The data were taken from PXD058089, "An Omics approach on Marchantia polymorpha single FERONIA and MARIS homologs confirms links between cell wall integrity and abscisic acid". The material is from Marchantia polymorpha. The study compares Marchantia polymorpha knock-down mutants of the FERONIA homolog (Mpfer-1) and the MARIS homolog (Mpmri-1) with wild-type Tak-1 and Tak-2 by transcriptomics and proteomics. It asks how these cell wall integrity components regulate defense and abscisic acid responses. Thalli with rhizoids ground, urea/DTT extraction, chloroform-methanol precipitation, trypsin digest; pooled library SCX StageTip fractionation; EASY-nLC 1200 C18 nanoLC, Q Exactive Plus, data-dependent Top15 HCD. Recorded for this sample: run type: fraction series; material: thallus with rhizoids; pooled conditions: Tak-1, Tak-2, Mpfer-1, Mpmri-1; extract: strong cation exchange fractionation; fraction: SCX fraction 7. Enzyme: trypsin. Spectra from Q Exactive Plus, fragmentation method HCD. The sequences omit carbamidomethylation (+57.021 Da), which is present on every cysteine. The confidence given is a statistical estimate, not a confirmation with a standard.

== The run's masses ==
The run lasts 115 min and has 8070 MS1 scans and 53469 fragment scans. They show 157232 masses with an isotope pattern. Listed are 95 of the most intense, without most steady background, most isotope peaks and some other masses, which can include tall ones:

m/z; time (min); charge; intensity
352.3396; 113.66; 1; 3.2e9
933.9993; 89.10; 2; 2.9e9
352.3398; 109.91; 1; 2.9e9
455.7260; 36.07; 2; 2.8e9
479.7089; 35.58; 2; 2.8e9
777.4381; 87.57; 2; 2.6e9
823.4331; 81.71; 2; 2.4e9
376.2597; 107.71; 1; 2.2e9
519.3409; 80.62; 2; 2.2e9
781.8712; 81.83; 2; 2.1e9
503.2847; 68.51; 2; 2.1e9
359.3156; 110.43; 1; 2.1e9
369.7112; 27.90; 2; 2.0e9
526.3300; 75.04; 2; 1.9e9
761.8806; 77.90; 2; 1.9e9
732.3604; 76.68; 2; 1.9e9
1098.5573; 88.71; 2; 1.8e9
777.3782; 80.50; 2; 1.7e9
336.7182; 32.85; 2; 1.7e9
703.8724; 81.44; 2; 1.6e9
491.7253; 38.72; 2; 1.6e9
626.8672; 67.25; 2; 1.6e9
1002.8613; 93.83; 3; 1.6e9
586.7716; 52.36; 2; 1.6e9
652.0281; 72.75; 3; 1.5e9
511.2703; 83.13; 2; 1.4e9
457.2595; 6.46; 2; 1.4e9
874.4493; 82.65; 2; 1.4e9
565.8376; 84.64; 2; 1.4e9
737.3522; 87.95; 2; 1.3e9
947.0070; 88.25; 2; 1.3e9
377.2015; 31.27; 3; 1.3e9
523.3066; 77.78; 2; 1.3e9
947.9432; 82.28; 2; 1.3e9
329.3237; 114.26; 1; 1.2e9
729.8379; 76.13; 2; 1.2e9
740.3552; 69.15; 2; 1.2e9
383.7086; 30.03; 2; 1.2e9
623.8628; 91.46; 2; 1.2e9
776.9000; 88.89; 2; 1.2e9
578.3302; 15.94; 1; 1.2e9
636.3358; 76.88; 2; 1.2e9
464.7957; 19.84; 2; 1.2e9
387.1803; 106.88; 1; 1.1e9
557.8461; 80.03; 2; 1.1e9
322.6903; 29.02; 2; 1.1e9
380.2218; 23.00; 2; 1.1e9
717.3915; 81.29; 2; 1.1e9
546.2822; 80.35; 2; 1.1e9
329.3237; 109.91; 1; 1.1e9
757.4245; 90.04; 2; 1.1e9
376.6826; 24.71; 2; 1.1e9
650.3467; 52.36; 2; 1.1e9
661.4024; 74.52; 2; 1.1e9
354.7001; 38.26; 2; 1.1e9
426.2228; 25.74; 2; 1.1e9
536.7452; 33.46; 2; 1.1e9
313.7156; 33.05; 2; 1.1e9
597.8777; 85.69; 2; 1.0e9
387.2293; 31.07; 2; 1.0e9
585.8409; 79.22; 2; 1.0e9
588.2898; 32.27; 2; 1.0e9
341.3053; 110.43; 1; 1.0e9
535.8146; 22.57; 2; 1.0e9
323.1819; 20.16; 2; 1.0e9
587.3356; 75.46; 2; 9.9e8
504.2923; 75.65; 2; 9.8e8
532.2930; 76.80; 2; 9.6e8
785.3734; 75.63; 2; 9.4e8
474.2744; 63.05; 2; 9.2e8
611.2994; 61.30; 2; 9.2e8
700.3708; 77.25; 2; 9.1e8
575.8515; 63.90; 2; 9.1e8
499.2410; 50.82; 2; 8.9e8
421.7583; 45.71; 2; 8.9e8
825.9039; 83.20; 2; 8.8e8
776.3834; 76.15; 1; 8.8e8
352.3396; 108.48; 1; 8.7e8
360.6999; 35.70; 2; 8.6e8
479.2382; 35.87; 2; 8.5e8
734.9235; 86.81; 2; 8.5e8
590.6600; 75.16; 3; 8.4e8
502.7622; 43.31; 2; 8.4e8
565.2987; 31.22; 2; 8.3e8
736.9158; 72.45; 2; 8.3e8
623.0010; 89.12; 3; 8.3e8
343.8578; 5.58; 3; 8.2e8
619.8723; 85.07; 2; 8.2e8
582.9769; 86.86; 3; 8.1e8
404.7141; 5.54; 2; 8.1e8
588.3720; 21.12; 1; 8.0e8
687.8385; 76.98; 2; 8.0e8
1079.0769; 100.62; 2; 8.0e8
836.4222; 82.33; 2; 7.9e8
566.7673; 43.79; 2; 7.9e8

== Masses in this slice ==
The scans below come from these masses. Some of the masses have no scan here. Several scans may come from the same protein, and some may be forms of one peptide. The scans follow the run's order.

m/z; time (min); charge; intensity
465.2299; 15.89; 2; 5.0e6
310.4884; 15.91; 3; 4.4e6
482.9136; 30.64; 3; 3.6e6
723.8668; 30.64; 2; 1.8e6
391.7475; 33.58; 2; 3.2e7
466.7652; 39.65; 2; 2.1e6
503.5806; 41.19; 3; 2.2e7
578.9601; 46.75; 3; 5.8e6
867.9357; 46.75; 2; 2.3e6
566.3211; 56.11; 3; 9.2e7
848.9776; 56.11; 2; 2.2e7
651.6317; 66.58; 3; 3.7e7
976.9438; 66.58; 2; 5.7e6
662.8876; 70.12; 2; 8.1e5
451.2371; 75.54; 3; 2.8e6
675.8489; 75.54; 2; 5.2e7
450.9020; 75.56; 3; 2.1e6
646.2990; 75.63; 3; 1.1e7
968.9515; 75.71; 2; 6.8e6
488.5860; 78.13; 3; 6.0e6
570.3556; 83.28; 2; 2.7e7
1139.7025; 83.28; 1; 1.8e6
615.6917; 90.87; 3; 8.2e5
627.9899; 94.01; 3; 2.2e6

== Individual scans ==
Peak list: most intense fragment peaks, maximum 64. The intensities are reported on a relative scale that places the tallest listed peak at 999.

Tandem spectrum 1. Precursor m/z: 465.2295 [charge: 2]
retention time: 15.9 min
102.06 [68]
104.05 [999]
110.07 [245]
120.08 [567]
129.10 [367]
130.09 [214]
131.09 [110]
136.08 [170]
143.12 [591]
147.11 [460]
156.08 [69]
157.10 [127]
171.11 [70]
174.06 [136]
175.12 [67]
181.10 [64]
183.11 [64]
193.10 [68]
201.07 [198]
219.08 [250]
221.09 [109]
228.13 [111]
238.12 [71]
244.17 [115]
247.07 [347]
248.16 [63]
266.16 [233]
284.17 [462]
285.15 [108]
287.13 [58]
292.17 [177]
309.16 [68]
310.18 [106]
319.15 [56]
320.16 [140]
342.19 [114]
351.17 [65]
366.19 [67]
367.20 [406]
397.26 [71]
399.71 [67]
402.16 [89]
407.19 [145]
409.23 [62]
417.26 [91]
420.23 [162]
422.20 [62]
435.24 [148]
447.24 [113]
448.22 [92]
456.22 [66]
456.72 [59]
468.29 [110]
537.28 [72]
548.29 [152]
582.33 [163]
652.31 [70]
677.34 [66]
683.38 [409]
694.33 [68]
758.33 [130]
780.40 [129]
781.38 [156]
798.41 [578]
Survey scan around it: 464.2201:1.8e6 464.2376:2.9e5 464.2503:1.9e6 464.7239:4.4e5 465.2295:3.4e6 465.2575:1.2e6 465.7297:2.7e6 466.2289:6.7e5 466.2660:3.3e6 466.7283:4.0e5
Best hit: MDTNAIHK (0.99)
Explained peaks: immonium M 104.05, immonium H 110.07, y1-H2O 129.10, y1-NH3 130.09, y1 147.11, a2 219.08, b2 247.07, y2-H2O 266.16, y2 284.17, int TNA 287.13, y6++ 342.19, y3 397.26, y7++ 399.71, int DTNA 402.16, parent-H2O++ 456.22, parent-NH3++ 456.72, y4 468.29, y5 582.33, y6 683.38, y7-H2O 780.40, y7-NH3 781.38, y7 798.41

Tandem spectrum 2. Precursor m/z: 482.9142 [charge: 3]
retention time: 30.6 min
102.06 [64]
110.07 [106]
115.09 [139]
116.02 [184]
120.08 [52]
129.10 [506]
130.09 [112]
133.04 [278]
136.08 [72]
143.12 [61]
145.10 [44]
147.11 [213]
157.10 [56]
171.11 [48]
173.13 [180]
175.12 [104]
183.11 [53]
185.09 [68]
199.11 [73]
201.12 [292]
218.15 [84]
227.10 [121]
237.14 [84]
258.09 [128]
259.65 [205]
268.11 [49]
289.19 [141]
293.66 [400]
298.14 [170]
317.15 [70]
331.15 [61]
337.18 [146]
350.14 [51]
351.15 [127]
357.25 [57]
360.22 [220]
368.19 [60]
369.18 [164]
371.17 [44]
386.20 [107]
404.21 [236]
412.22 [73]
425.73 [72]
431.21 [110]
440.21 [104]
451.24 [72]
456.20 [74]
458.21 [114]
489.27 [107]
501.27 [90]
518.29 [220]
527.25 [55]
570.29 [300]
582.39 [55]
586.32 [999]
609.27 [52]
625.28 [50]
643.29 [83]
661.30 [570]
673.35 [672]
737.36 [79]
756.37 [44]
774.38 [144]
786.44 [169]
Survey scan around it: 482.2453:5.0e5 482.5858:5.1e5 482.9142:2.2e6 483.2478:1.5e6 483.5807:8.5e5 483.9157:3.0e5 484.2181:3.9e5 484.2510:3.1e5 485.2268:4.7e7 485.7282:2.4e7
Best hit: KSSTPCISPEAAAK (0.99)
Explained peaks: immonium E 102.06, y1-H2O 129.10, y1-NH3 130.09, immonium C(cam) 133.04, y3++ 145.10, y1 147.11, int SP-CO 157.10, int SP 185.09, b2-NH3 199.11, y2-NH3 201.12, y2 218.15, int PE 227.10, int PC 258.09, y3 289.19, y6++ 293.66, int PEA 298.14, b6++ 331.15, y7++ 337.18, y4 360.22, int PCI 371.17, b4-H2O 386.20, b4 404.21, b8++ 431.21, y13+++ 440.21, int PCIS 458.21, y5 489.27, b5 501.27, y6 586.32, b6-H2O 643.29, b6 661.30, y7 673.35, b7-H2O 756.37, b7 774.38, y8 786.44

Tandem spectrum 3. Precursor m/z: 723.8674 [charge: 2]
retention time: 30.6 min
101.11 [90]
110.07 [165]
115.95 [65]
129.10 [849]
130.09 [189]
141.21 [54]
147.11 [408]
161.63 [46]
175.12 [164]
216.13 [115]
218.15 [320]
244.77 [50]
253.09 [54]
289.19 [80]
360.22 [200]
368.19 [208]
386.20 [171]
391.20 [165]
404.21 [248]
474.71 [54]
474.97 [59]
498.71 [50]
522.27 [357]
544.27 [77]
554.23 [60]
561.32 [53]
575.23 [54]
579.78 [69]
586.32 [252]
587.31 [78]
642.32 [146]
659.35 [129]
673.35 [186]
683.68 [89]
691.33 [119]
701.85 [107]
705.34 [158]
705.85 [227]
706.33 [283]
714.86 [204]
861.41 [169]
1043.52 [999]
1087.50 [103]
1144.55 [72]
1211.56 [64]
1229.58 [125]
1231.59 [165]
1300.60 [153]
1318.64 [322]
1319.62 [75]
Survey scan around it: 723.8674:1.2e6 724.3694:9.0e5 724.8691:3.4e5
The same neutral mass as scan 2, at another charge and at about the same time. Recurring here: scan 2's b4, y1, y2, y3, y4, y6 and y7.
Best hit: KSSTPCISPEAAAK (0.99)
Explained peaks: a1 101.11, y1-H2O 129.10, y1-NH3 130.09, y1 147.11, b2 216.13, y2 218.15, y3 289.19, y4 360.22, b4-H2O 386.20, b4 404.21, y10++ 522.27, b10++ 544.27, b11++ 579.78, y6 586.32, y7 673.35, parent-H2O++ 714.86, b8 861.41, y10 1043.52, b10 1087.50, y11 1144.55, b12-H2O 1211.56, b12 1229.58, y12 1231.59, b13 1300.60, y13 1318.64

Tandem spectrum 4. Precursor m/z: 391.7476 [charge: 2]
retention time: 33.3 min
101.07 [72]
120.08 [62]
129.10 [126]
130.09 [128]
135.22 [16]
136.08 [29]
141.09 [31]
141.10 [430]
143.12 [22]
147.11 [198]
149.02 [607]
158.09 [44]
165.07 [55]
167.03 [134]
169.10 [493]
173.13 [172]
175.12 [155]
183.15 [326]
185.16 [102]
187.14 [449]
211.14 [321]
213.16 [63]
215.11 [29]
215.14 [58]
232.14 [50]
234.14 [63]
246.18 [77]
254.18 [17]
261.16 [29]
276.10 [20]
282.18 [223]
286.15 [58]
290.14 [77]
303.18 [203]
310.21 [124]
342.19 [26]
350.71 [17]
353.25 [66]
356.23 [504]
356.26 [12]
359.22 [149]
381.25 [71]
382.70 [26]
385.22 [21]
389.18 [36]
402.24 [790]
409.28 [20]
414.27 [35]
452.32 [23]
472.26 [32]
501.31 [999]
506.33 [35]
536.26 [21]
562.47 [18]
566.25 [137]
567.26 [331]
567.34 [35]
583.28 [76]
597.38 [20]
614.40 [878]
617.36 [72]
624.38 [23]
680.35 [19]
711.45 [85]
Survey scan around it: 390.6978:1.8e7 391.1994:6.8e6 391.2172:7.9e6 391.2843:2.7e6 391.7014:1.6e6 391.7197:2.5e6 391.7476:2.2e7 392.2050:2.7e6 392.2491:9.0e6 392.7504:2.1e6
Best hit: APLVVAGR (0.99)
Explained peaks: a2 141.10, y1-NH3 158.09, b2 169.10, y1 175.12, int PL-CO 183.15, int LV-CO 185.16, int PL 211.14, int LV 213.16, y2-NH3 215.11, y2 232.14, a3 254.18, b3 282.18, y3-NH3 286.15, y3 303.18, int PLV 310.21, a4 353.25, y7++ 356.23, b4 381.25, y4-NH3 385.22, y4 402.24, int PLVV 409.28, y5 501.31, y6-NH3 597.38, y6 614.40, y7 711.45

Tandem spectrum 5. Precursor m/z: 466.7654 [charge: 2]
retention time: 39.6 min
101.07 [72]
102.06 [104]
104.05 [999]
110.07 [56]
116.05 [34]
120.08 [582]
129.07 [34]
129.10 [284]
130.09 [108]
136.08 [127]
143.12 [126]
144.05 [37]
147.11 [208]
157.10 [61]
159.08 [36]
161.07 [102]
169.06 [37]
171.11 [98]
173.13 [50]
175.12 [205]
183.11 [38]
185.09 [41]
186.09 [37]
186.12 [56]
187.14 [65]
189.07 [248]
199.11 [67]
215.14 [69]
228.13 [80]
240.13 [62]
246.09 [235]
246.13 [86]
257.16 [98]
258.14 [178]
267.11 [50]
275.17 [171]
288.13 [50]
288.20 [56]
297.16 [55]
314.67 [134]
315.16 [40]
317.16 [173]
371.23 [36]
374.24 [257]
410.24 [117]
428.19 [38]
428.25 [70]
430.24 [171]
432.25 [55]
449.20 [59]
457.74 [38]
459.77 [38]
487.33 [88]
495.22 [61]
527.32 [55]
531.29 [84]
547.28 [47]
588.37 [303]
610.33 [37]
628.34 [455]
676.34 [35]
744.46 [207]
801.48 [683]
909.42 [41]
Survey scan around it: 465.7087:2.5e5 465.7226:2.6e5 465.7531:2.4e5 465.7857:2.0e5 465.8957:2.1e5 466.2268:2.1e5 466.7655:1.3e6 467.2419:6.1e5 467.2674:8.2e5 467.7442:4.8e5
Best hit: MGGVTIVQK (0.99)
Explained peaks: immonium Q 101.07, immonium M 104.05, y1-H2O 129.10, y1-NH3 130.09, y1 147.11, int GV 157.10, a2 161.07, int TI-CO 187.14, b2 189.07, int TI 215.14, int VQ 228.13, b3 246.09, y2-H2O 257.16, y2-NH3 258.14, y2 275.17, int GGVT 315.16, int GVTI 371.23, y3 374.24, b5-H2O 428.19, y4 487.33, y5 588.37, y7 744.46, y8 801.48

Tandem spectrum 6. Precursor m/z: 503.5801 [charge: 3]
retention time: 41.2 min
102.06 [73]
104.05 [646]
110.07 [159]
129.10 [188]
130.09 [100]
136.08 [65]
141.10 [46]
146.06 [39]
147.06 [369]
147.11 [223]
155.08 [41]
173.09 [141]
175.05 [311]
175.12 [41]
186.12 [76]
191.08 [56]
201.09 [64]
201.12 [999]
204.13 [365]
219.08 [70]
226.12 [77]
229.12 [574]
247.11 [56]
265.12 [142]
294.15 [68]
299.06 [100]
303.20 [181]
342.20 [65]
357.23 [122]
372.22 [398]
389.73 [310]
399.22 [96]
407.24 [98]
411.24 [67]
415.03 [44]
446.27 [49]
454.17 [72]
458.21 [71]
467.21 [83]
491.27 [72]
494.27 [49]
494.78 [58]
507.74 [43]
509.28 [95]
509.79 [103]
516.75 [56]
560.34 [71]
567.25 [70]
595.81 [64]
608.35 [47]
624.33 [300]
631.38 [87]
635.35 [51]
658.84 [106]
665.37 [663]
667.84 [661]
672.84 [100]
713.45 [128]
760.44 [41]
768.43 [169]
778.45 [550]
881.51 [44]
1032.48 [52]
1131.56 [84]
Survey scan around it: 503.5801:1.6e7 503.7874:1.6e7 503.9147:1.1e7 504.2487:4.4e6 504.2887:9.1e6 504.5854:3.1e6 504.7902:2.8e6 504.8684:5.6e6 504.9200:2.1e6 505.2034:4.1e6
Best hit: unknown
Part of the spectrum fits: DLLGVHPQK/2 at m/z 503.79, with y1 147.11, b2 229.12, b3 342.20, y3 372.22, b4 399.22, y4 509.28, y5 608.35, y6 665.37, y7 778.45

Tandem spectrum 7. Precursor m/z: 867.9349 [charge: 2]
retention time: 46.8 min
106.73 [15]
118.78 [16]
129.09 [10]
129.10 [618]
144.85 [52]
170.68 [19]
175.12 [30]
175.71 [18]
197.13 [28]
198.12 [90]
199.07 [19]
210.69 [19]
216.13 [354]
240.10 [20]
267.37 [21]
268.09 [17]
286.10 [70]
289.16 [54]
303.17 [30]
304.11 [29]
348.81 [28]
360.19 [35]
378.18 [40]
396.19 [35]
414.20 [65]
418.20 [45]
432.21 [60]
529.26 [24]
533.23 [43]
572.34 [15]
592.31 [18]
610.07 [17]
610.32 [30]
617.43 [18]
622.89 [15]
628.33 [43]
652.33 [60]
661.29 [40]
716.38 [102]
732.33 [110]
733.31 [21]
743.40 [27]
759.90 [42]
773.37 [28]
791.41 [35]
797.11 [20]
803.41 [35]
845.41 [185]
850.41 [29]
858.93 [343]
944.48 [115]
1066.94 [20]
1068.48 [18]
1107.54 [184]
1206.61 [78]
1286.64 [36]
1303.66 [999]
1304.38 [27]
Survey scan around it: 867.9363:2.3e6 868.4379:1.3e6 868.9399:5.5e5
Best hit: ESSKPVYVLAQDENR (0.99)
Explained peaks: y1 175.12, int PV 197.13, int SK-H2O 198.12, b2-H2O 199.07, int SK 216.13, b3-H2O 286.10, y2 289.16, int SSK 303.17, b3 304.11, int PVY 360.19, b4-H2O 414.20, y3 418.20, b4 432.21, b5 529.26, y4 533.23, int PVYVL 572.34, b6-H2O 610.32, b6 628.33, y11++ 652.33, y5 661.29, y12++ 716.38, y6 732.33, y13++ 759.90, b7-H2O 773.37, y14++ 803.41, y7 845.41, parent-H2O++ 858.93, y8 944.48, y9 1107.54, y10 1206.61, y11-NH3 1286.64, y11 1303.66

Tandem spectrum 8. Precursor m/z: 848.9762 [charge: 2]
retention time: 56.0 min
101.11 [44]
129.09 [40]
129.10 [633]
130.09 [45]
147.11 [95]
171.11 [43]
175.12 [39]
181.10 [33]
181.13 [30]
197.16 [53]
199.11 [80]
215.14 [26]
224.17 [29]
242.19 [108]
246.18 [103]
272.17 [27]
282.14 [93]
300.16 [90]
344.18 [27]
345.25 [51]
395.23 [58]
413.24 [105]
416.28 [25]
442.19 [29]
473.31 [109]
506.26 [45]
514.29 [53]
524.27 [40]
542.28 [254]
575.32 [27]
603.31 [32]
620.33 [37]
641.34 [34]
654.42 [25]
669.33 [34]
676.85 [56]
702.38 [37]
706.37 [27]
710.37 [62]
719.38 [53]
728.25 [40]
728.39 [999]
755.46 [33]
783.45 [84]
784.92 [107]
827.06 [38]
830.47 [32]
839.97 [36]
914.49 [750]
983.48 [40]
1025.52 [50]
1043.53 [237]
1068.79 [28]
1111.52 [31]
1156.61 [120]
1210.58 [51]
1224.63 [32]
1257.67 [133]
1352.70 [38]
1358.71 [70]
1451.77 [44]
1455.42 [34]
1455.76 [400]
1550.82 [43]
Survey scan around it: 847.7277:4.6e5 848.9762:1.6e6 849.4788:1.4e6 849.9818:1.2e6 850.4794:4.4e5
Best hit: KIPTTLEPTQDGAVVK (0.99)
Explained peaks: a1 101.11, y1-H2O 129.10, y1-NH3 130.09, y1 147.11, int AV 171.11, int PT-H2O 181.10, int PT 199.11, int TL 215.14, b2-H2O 224.17, b2 242.19, y2 246.18, int PTT-H2O 282.14, int PTT 300.16, int TLE 344.18, y3 345.25, int IPTT 413.24, y4 416.28, int PTQD 442.19, y5 473.31, int PTTLE 542.28, y12-H2O++ 620.33, b12++ 641.34, b6 654.42, b13++ 676.85, y14-H2O++ 719.38, y14++ 728.39, a7 755.46, b7 783.45, y15++ 784.92, parent-H2O++ 839.97, y9 914.49, y10-H2O 1025.52, y10 1043.53, y11 1156.61, b11 1224.63, y12 1257.67, b13 1352.70, y13 1358.71, b14 1451.77, y14 1455.76, b15 1550.82

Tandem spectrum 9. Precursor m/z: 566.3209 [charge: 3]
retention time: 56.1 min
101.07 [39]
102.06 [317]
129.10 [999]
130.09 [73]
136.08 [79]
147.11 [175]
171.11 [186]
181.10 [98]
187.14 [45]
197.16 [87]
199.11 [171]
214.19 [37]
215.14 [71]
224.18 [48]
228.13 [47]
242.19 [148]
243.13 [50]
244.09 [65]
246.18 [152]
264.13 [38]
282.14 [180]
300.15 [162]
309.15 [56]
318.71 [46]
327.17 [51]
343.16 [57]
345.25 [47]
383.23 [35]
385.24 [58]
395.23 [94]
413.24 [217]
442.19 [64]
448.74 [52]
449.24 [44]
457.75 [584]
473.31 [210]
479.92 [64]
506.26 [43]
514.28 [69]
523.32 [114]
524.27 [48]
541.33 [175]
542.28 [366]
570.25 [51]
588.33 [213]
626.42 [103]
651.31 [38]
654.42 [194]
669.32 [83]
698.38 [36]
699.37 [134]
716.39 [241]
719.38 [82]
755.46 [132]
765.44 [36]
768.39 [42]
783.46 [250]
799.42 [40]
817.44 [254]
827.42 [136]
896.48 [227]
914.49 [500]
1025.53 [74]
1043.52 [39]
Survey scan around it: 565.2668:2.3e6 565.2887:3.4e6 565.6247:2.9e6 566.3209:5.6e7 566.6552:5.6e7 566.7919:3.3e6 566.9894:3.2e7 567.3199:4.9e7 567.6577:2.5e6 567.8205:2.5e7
The same neutral mass as scan 8, at another charge and at about the same time. Shared peaks include scan 8's b2, b6, b7, y1, y2, y3, y5 and y9.
Best hit: KIPTTLEPTQDGAVVK (0.99)
Explained peaks: immonium Q 101.07, immonium E 102.06, y1-H2O 129.10, y1-NH3 130.09, y1 147.11, int AV 171.11, int PT-H2O 181.10, int TL-CO 187.14, int PT 199.11, a2 214.19, int TL 215.14, b2-H2O 224.18, int GAV 228.13, b2 242.19, int LE 243.13, int QD 244.09, y2 246.18, int PTT-H2O 282.14, int PTT 300.15, int PTQ-H2O 309.15, b6-H2O++ 318.71, int PTQ 327.17, int DGAV 343.16, y3 345.25, b7-H2O++ 383.23, int IPTT 413.24, y9-H2O++ 448.74, y9-NH3++ 449.24, y9++ 457.75, y5 473.31, b5-H2O 523.32, b5 541.33, int PTTLE 542.28, int PTQDGA 570.25, y6 588.33, a6 626.42, b6 654.42, y7-H2O 698.38, y7-NH3 699.37, y7 716.39, y14-H2O++ 719.38, a7 755.46, b7-H2O 765.44, b7 783.46, y8-H2O 799.42, y8 817.44, y9-H2O 896.48, y9 914.49, y10-H2O 1025.53

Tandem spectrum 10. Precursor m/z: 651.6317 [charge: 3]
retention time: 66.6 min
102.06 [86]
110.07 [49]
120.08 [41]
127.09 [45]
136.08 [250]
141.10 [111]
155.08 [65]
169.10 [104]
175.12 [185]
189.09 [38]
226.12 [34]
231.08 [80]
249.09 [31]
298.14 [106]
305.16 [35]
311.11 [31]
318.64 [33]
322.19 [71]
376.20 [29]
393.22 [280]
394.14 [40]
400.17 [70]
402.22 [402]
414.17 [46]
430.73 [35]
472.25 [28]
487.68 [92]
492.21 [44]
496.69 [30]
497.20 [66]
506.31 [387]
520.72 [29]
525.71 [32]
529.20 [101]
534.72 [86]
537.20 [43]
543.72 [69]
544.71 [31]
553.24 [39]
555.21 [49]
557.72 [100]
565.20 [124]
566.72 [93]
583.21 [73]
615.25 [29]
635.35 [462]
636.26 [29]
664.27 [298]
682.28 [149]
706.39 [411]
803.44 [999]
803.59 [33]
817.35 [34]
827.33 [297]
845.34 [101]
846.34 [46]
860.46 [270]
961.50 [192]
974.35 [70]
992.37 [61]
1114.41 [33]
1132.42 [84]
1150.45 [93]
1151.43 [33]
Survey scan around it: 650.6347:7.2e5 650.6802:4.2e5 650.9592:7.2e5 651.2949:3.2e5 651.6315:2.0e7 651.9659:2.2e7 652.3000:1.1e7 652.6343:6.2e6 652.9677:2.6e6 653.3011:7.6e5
Best hit: ESDNHVYM[+15.9949]TGPAEIAFR (0.99)
Explained peaks: a1 102.06, immonium H 110.07, immonium F 120.08, int GP-CO 127.09, immonium Y 136.08, int PA-CO 141.10, int GP 155.08, int PA 169.10, y1 175.12, a2 189.09, int GPA 226.12, int M[+15.9949]T-H2O 231.08, int M[+15.9949]T 249.09, int PAE 298.14, y2-NH3 305.16, int YM[+15.9949] 311.11, y2 322.19, y3-NH3 376.20, y3 393.22, y7++ 402.22, b7-H2O++ 414.17, y8++ 430.73, y9-H2O++ 472.25, b8-H2O++ 487.68, b8++ 496.69, y4 506.31, a5 555.21, b5-H2O 565.20, b10-H2O++ 566.72, b5 583.21, b11-H2O++ 615.25, y5 635.35, b6-H2O 664.27, b6 682.28, y6 706.39, y7 803.44, a7 817.35, b7-H2O 827.33, b7 845.34, y8 860.46, y9 961.50, b8 992.37, b10-H2O 1132.42, b10 1150.45

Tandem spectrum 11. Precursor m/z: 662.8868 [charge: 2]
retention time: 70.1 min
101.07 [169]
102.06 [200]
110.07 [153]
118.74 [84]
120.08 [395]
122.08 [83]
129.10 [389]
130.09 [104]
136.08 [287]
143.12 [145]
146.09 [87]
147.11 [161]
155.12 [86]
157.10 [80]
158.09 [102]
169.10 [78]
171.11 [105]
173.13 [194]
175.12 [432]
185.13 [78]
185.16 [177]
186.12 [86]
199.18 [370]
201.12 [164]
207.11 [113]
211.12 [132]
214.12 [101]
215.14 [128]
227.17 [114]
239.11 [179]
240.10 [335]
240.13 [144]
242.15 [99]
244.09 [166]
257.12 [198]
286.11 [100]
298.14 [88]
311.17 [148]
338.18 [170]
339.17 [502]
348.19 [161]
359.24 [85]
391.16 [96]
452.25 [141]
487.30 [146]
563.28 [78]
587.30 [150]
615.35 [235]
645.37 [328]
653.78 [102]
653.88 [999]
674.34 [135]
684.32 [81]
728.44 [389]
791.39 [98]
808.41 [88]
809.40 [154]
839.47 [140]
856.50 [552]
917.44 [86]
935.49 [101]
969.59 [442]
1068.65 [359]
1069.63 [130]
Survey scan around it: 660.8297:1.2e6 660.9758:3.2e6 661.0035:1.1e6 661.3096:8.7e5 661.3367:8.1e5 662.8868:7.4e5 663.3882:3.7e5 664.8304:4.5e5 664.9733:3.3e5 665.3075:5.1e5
Best hit: QQVLQLQQALR (0.99)
Explained peaks: a1 101.07, y1-NH3 158.09, y1 175.12, int AL 185.13, b2-H2O 239.11, b2-NH3 240.10, int LQ 242.15, b2 257.12, b3-H2O 338.18, b3-NH3 339.17, y3 359.24, b4-NH3 452.25, y4 487.30, y5 615.35, parent-H2O++ 653.88, y6 728.44, y7-NH3 839.47, y7 856.50, y8 969.59, y9 1068.65

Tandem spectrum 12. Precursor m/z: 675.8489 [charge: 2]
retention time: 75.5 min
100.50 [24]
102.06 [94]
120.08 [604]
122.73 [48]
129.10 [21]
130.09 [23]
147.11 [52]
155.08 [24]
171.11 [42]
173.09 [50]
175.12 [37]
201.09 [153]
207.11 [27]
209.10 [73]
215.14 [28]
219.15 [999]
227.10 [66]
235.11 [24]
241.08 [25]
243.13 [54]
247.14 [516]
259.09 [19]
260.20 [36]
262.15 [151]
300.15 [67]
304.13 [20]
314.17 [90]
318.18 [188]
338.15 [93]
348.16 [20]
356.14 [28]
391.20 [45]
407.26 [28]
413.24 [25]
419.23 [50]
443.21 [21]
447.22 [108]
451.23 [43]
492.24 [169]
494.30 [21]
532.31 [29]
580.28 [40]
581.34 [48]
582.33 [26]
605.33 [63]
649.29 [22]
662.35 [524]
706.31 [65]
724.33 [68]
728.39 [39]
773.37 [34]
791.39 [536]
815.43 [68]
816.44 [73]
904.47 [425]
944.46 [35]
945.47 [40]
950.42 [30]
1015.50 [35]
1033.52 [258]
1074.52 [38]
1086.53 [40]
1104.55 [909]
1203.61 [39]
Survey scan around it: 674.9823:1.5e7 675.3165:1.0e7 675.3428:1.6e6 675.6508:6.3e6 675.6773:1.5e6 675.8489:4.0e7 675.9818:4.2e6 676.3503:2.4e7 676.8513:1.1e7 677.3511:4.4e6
Best hit: FVAELEGITESR (0.99)
Explained peaks: immonium E 102.06, immonium F 120.08, int VA 171.11, int AE-CO 173.09, y1 175.12, int AE 201.09, int IT 215.14, a2 219.15, int EL 243.13, b2 247.14, y2 262.15, int VAE 300.15, int AEL 314.17, b3 318.18, y3 391.20, int VAEL 413.24, a4 419.23, int AELE 443.21, b4 447.22, y4 492.24, y5 605.33, y6 662.35, y7-H2O 773.37, y7 791.39, y8 904.47, y9-H2O 1015.50, y9 1033.52, y10-H2O 1086.53, y10 1104.55

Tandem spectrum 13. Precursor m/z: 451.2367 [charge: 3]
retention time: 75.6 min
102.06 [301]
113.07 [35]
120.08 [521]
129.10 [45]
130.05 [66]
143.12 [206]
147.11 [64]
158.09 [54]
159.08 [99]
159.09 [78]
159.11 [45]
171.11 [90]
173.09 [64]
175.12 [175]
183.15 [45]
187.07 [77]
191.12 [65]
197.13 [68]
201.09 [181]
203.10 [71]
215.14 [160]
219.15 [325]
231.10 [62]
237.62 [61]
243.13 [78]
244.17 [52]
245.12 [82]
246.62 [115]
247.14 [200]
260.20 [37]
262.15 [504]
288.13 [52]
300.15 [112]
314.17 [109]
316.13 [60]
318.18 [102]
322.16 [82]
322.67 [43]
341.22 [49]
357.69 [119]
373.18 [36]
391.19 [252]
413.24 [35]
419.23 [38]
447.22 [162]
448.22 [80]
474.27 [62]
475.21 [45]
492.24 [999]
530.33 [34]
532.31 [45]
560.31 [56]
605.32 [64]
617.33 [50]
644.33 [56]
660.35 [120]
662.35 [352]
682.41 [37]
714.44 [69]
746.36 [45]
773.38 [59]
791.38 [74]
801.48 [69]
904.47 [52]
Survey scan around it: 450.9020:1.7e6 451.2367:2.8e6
Best hit: FVAELEGITESR isolated at M+1 (0.99)
Explained peaks: immonium E 102.06, immonium F 120.08, int VA-CO 143.12, y1-NH3 158.09, int EG-CO 159.08, int VA 171.11, int AE-CO 173.09, y1 175.12, int EG 187.07, int IT-H2O 197.13, int AE 201.09, int TE-CO 203.10, int IT 215.14, a2 219.15, int TE 231.10, y4-H2O++ 237.62, int EL 243.13, y2-NH3 245.12, y4++ 246.62, b2 247.14, y2 262.15, int VAE 300.15, int AEL 314.17, b3 318.18, y6-H2O++ 322.67, y3-H2O 373.18, y3 391.19, int VAEL 413.24, a4 419.23, b4 447.22, y4-NH3 475.21, y4 492.24, a5 532.31, b5 560.31, y5 605.32, y6-H2O 644.33, y6 662.35, b7 746.36, y7-H2O 773.38, y7 791.38, y8 904.47

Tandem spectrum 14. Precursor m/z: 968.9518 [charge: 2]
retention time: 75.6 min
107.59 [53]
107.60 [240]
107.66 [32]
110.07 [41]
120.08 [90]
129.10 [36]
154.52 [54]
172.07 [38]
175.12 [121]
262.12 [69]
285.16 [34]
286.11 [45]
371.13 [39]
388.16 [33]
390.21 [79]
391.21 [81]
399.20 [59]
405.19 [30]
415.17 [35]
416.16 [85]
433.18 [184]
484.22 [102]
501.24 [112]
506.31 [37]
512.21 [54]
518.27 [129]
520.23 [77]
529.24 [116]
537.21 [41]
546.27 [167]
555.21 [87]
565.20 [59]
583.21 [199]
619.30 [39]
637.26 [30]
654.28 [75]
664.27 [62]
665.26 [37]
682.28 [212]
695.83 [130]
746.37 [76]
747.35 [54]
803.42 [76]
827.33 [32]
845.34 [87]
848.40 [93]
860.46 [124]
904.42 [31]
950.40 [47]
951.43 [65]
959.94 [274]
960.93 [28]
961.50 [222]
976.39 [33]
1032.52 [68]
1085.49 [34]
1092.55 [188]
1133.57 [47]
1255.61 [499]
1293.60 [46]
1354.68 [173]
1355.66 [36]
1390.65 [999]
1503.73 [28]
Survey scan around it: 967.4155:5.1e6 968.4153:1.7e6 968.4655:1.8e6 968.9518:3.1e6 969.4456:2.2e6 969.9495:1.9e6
Relative to scan 10, this peptide measures about 15.98 Da lighter. The peaks in common include that scan's b5, b6, b7, y1, y4, y8 and y9. Moved by the same mass: that scan's b8 to 976.39.
Best hit: ESDNHVYMTGPAEIAFR (0.90)
Explained peaks: immonium H 110.07, immonium F 120.08, y1 175.12, y4 506.31, a5 555.21, b5-H2O 565.20, b5 583.21, y11-H2O++ 619.30, a6 654.28, b6-H2O 664.27, b6-NH3 665.26, b6 682.28, y13++ 746.37, b7-H2O 827.33, b7 845.34, y8 860.46, y16++ 904.42, parent-H2O++ 959.94, y9 961.50, b8 976.39, y10 1092.55, y11 1255.61, y12 1354.68

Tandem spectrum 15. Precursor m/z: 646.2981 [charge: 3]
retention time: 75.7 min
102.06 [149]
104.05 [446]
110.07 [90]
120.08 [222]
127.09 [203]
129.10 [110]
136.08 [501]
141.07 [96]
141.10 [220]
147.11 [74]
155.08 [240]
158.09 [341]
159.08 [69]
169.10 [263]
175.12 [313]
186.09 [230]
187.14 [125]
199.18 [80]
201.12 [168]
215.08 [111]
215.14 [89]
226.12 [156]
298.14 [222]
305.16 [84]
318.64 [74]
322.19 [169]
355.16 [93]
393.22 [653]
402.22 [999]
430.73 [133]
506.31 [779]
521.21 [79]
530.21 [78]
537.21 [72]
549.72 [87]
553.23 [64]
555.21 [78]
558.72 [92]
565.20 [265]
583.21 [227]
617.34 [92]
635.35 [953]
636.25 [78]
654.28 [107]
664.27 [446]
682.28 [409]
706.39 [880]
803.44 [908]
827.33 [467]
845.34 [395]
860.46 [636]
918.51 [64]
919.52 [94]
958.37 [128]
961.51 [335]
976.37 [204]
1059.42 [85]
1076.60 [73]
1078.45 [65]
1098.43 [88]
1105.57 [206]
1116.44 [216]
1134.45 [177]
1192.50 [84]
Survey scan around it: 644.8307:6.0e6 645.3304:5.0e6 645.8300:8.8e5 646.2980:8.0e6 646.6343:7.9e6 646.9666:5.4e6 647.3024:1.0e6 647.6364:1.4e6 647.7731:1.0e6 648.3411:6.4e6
The same neutral mass as scan 14, at another charge and at about the same time. Shared peaks include that scan's b5, b6, b7, b8, y1, y4, y8 and y9.
Best hit: ESDNHVYMTGPAEIAFR (0.99)
Explained peaks: a1 102.06, immonium M 104.05, immonium H 110.07, immonium F 120.08, int GP-CO 127.09, immonium Y 136.08, int TG-H2O 141.07, int PA-CO 141.10, int GP 155.08, y1-NH3 158.09, int TG 159.08, int PA 169.10, y1 175.12, int GPA 226.12, int PAE 298.14, y2-NH3 305.16, y2 322.19, int GPAE 355.16, y3 393.22, y7++ 402.22, y8++ 430.73, y4 506.31, b9-H2O++ 530.21, a5 555.21, b10-H2O++ 558.72, b5-H2O 565.20, b5 583.21, y5-H2O 617.34, y5 635.35, a6 654.28, b6-H2O 664.27, b6 682.28, y6 706.39, y7 803.44, b7-H2O 827.33, b7 845.34, y8 860.46, b8-H2O 958.37, y9 961.51, b8 976.37, b9-H2O 1059.42, b10-H2O 1116.44, b10 1134.45

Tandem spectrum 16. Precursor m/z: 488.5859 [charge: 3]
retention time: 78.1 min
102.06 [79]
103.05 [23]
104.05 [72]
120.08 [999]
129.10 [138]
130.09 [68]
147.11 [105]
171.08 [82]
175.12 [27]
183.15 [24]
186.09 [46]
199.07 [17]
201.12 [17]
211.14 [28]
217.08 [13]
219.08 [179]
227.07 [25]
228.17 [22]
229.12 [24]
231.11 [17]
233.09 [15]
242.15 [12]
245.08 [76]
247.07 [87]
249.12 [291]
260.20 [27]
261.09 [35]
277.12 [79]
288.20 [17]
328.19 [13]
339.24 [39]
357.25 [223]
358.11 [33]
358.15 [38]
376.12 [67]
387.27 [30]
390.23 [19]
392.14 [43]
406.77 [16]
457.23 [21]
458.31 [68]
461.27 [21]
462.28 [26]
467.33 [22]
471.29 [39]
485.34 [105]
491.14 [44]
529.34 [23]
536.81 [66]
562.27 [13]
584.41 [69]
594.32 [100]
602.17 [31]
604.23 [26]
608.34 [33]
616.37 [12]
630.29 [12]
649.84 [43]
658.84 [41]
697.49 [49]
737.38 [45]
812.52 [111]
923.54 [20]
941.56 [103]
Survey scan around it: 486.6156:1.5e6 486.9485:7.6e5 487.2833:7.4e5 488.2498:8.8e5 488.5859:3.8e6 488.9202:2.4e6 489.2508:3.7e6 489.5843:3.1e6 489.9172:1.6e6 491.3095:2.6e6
Best hit: FEDMEDLVKPLK (0.99)
Explained peaks: immonium E 102.06, immonium M 104.05, immonium F 120.08, y1-H2O 129.10, y1-NH3 130.09, y1 147.11, int PL-CO 183.15, int DL-CO 201.12, int PL 211.14, int ED-CO 217.08, int DM-CO 219.08, int ED-H2O 227.07, int VK 228.17, int DL 229.12, int ME-CO 233.09, int ED 245.08, int DM 247.07, a2 249.12, y2 260.20, int ME 261.09, b2 277.12, int DLV 328.19, y3-H2O 339.24, y3 357.25, int EDM-H2O 358.11, int EDM 376.12, b3 392.14, y7++ 406.77, int EDLV 457.23, y8-H2O++ 462.28, y4-H2O 467.33, y8++ 471.29, y4 485.34, int DMED 491.14, y9++ 536.81, y5 584.41, y10++ 594.32, y11-H2O++ 649.84, y11++ 658.84, y6 697.49, y7 812.52, y8 941.56
Probable second peptide in the scan: IQAGEMVEFASGVK/3 at m/z 489.25, with b2 242.15, y4 390.23, y5 461.27, y6 608.34, b6 630.29, y7 737.38

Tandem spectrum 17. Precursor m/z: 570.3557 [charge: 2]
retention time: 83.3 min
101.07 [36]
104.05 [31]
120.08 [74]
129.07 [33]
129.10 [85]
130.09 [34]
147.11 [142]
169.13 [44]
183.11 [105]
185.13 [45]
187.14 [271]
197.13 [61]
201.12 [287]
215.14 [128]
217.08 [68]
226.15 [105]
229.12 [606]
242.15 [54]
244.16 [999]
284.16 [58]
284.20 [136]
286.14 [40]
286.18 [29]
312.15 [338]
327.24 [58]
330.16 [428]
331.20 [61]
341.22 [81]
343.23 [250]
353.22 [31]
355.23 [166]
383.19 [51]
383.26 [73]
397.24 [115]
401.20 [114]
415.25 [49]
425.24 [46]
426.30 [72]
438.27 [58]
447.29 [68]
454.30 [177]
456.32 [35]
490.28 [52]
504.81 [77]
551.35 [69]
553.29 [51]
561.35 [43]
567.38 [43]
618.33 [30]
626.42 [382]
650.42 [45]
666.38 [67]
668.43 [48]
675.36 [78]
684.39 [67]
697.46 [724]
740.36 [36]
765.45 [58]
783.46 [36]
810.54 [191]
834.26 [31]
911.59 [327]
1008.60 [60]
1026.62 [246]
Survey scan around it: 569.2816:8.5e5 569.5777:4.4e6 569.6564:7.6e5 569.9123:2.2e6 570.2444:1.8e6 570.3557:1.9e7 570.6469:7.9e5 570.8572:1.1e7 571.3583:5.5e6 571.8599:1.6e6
Best hit: IDTLAGLIVPK (0.99)
Explained peaks: int AG-CO 101.07, int AG 129.07, y1-H2O 129.10, y1-NH3 130.09, y1 147.11, int VP-CO 169.13, int LA 185.13, int TL-CO 187.14, int VP 197.13, a2 201.12, int TL 215.14, int DT 217.08, y2-H2O 226.15, b2 229.12, int LAG 242.15, y2 244.16, int GLI 284.20, int TLA 286.18, b3-H2O 312.15, b3 330.16, y3 343.23, int LAGL 355.23, int GLIV 383.26, int DTLA 401.20, b4-H2O 425.24, y9-H2O++ 447.29, y10-H2O++ 504.81, b6-H2O 553.29, parent-H2O++ 561.35, y6 626.42, b7-H2O 666.38, b7 684.39, y7 697.46, y8 810.54, y9 911.59, y10-H2O 1008.60, y10 1026.62

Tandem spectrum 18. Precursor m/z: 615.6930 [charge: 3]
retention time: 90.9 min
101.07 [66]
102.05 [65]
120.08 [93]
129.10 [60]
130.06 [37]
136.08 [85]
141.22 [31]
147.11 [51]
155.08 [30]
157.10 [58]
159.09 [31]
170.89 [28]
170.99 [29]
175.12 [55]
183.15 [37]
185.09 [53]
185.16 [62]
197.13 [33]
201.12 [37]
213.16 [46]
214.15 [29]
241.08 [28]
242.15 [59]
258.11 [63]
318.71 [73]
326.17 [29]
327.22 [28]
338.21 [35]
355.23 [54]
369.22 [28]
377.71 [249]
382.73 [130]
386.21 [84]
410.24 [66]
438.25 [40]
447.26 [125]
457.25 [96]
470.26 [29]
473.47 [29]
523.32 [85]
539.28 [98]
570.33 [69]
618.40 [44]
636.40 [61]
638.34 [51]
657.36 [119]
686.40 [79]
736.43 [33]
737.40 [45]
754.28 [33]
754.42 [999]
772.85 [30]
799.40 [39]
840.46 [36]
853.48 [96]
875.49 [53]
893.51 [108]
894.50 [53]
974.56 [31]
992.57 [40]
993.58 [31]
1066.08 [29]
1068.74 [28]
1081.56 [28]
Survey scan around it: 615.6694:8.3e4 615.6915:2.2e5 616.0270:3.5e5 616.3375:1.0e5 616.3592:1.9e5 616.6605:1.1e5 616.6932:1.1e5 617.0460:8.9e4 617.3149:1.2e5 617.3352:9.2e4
Best hit: QILPALQEVVPSLAPNR (0.99)
Explained peaks: a1 101.07, immonium E 102.05, int PS-CO 157.10, y1 175.12, int PS 185.09, int VP 197.13, int SL 201.12, a2 214.15, b2 242.15, int QE 258.11, b3-NH3 338.21, b3 355.23, y7++ 377.71, y3 386.21, int PALQ 410.24, y4 457.25, int LQEV 470.26, b5 523.32, int PALQE 539.28, y5 570.33, b6-H2O 618.40, b6 636.40, int PALQEV 638.34, y6 657.36, y7 754.42, y8 853.48, b8-H2O 875.49, b8 893.51, b9-H2O 974.56, b9 992.57

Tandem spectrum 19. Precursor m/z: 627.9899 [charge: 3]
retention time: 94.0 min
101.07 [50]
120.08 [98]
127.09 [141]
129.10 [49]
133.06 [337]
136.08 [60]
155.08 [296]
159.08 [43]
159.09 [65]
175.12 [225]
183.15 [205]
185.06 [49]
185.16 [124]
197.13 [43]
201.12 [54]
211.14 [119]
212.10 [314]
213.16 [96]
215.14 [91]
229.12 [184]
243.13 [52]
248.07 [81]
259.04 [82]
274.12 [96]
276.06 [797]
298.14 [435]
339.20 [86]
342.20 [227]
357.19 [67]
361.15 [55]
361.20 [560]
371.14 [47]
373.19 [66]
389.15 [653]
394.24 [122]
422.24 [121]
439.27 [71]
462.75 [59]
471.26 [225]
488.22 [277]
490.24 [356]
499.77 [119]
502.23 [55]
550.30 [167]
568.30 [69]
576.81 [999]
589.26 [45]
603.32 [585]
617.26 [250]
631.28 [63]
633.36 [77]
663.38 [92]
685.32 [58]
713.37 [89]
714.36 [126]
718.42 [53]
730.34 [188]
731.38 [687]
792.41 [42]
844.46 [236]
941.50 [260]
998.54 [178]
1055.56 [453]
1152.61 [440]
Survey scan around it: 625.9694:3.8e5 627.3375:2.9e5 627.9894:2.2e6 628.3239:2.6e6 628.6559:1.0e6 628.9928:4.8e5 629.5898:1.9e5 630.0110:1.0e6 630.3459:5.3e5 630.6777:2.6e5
Best hit: DCLVELPGGPLQIEWR (0.99)
Explained peaks: immonium Q 101.07, int PG-CO 127.09, int PG 155.08, immonium W 159.09, y1 175.12, int LP-CO 183.15, int LV-CO 185.16, int VE-CO 201.12, int LP 211.14, int PGG 212.10, int LV 213.16, int EL-CO 215.14, int VE 229.12, int EL 243.13, a2 248.07, int CL 274.12, b2 276.06, int PLQ 339.20, int LVE 342.20, y5-H2O++ 357.19, a3 361.15, y2 361.20, b3-H2O 371.14, int CLV 373.19, b3 389.15, int PGGPL 422.24, y7-NH3++ 462.75, y7++ 471.26, b4 488.22, y3 490.24, y8++ 499.77, int CLVE 502.23, int PGGPLQ 550.30, y10-NH3++ 568.30, y10++ 576.81, y4 603.32, b5 617.26, y11++ 633.36, y5-H2O 713.37, y5-NH3 714.36, b6 730.34, y5 731.38, y6 844.46, y8 998.54, y9 1055.56, y10 1152.61

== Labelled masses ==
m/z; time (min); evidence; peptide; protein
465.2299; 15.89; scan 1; MDTNAIHK; Mitochondrial import receptor subunit TOM7 homolog (A0AAF6B417)
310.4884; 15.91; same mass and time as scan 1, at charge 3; MDTNAIHK; Mitochondrial import receptor subunit TOM7 homolog (A0AAF6B417)
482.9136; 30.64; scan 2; KSSTPCISPEAAAK; diaminopimelate epimerase (A0AAF6ARM0)
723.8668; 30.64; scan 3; KSSTPCISPEAAAK; diaminopimelate epimerase (A0AAF6ARM0)
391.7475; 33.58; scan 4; APLVVAGR; diaminopimelate epimerase (A0AAF6ARM0)
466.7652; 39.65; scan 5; MGGVTIVQK; ATP-dependent (S)-NAD(P)H-hydrate dehydratase (A0A176WLT7)
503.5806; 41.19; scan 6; unknown; -
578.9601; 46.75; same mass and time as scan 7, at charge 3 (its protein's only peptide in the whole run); ESSKPVYVLAQDENR; Uncharacterized protein (A0A176W869) (rests on one peptide)
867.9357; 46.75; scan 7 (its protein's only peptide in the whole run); ESSKPVYVLAQDENR; Uncharacterized protein (A0A176W869) (rests on one peptide)
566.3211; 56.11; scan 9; KIPTTLEPTQDGAVVK; diaminopimelate epimerase (A0AAF6ARM0)
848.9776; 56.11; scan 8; KIPTTLEPTQDGAVVK; diaminopimelate epimerase (A0AAF6ARM0)
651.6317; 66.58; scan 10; ESDNHVYM[+15.9949]TGPAEIAFR; diaminopimelate epimerase (A0AAF6ARM0)
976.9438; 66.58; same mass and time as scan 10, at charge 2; ESDNHVYM[+15.9949]TGPAEIAFR; diaminopimelate epimerase (A0AAF6ARM0)
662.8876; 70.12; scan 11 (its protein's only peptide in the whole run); QQVLQLQQALR; RRM domain-containing protein (A0A176WME8) (rests on one peptide)
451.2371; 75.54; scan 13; FVAELEGITESR isolated at M+1; diaminopimelate epimerase (A0AAF6ARM0)
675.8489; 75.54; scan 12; FVAELEGITESR; diaminopimelate epimerase (A0AAF6ARM0)
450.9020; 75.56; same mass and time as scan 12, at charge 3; FVAELEGITESR; diaminopimelate epimerase (A0AAF6ARM0)
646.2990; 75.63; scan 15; ESDNHVYMTGPAEIAFR; diaminopimelate epimerase (A0AAF6ARM0)
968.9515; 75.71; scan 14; ESDNHVYMTGPAEIAFR; diaminopimelate epimerase (A0AAF6ARM0)
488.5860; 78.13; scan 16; FEDMEDLVKPLK; ATP-dependent (S)-NAD(P)H-hydrate dehydratase (A0A176WLT7)
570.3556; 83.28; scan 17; IDTLAGLIVPK; diaminopimelate epimerase (A0AAF6ARM0)
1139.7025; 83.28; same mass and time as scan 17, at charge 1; IDTLAGLIVPK; diaminopimelate epimerase (A0AAF6ARM0)
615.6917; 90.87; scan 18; QILPALQEVVPSLAPNR; ATP-dependent (S)-NAD(P)H-hydrate dehydratase (A0A176WLT7)
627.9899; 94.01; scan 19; DCLVELPGGPLQIEWR; diaminopimelate epimerase (A0AAF6ARM0)

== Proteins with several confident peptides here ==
- Scans 2, 3, 4, 8, 9, 10, 12, 13, 14, 15, 17 and 19: 7 peptides of diaminopimelate epimerase (Mp_1g18610, A0AAF6ARM0). These scans cover residues 114-127, 177-188, 192-202, 222-245 and 339-371 of its 376 residues.
- Scans 5, 16 and 18: 3 peptides of ATP-dependent (S)-NAD(P)H-hydrate dehydratase (AXG93_3296s1040, A0A176WLT7). These scans cover residues 161-189 and 375-383 of its 616 residues.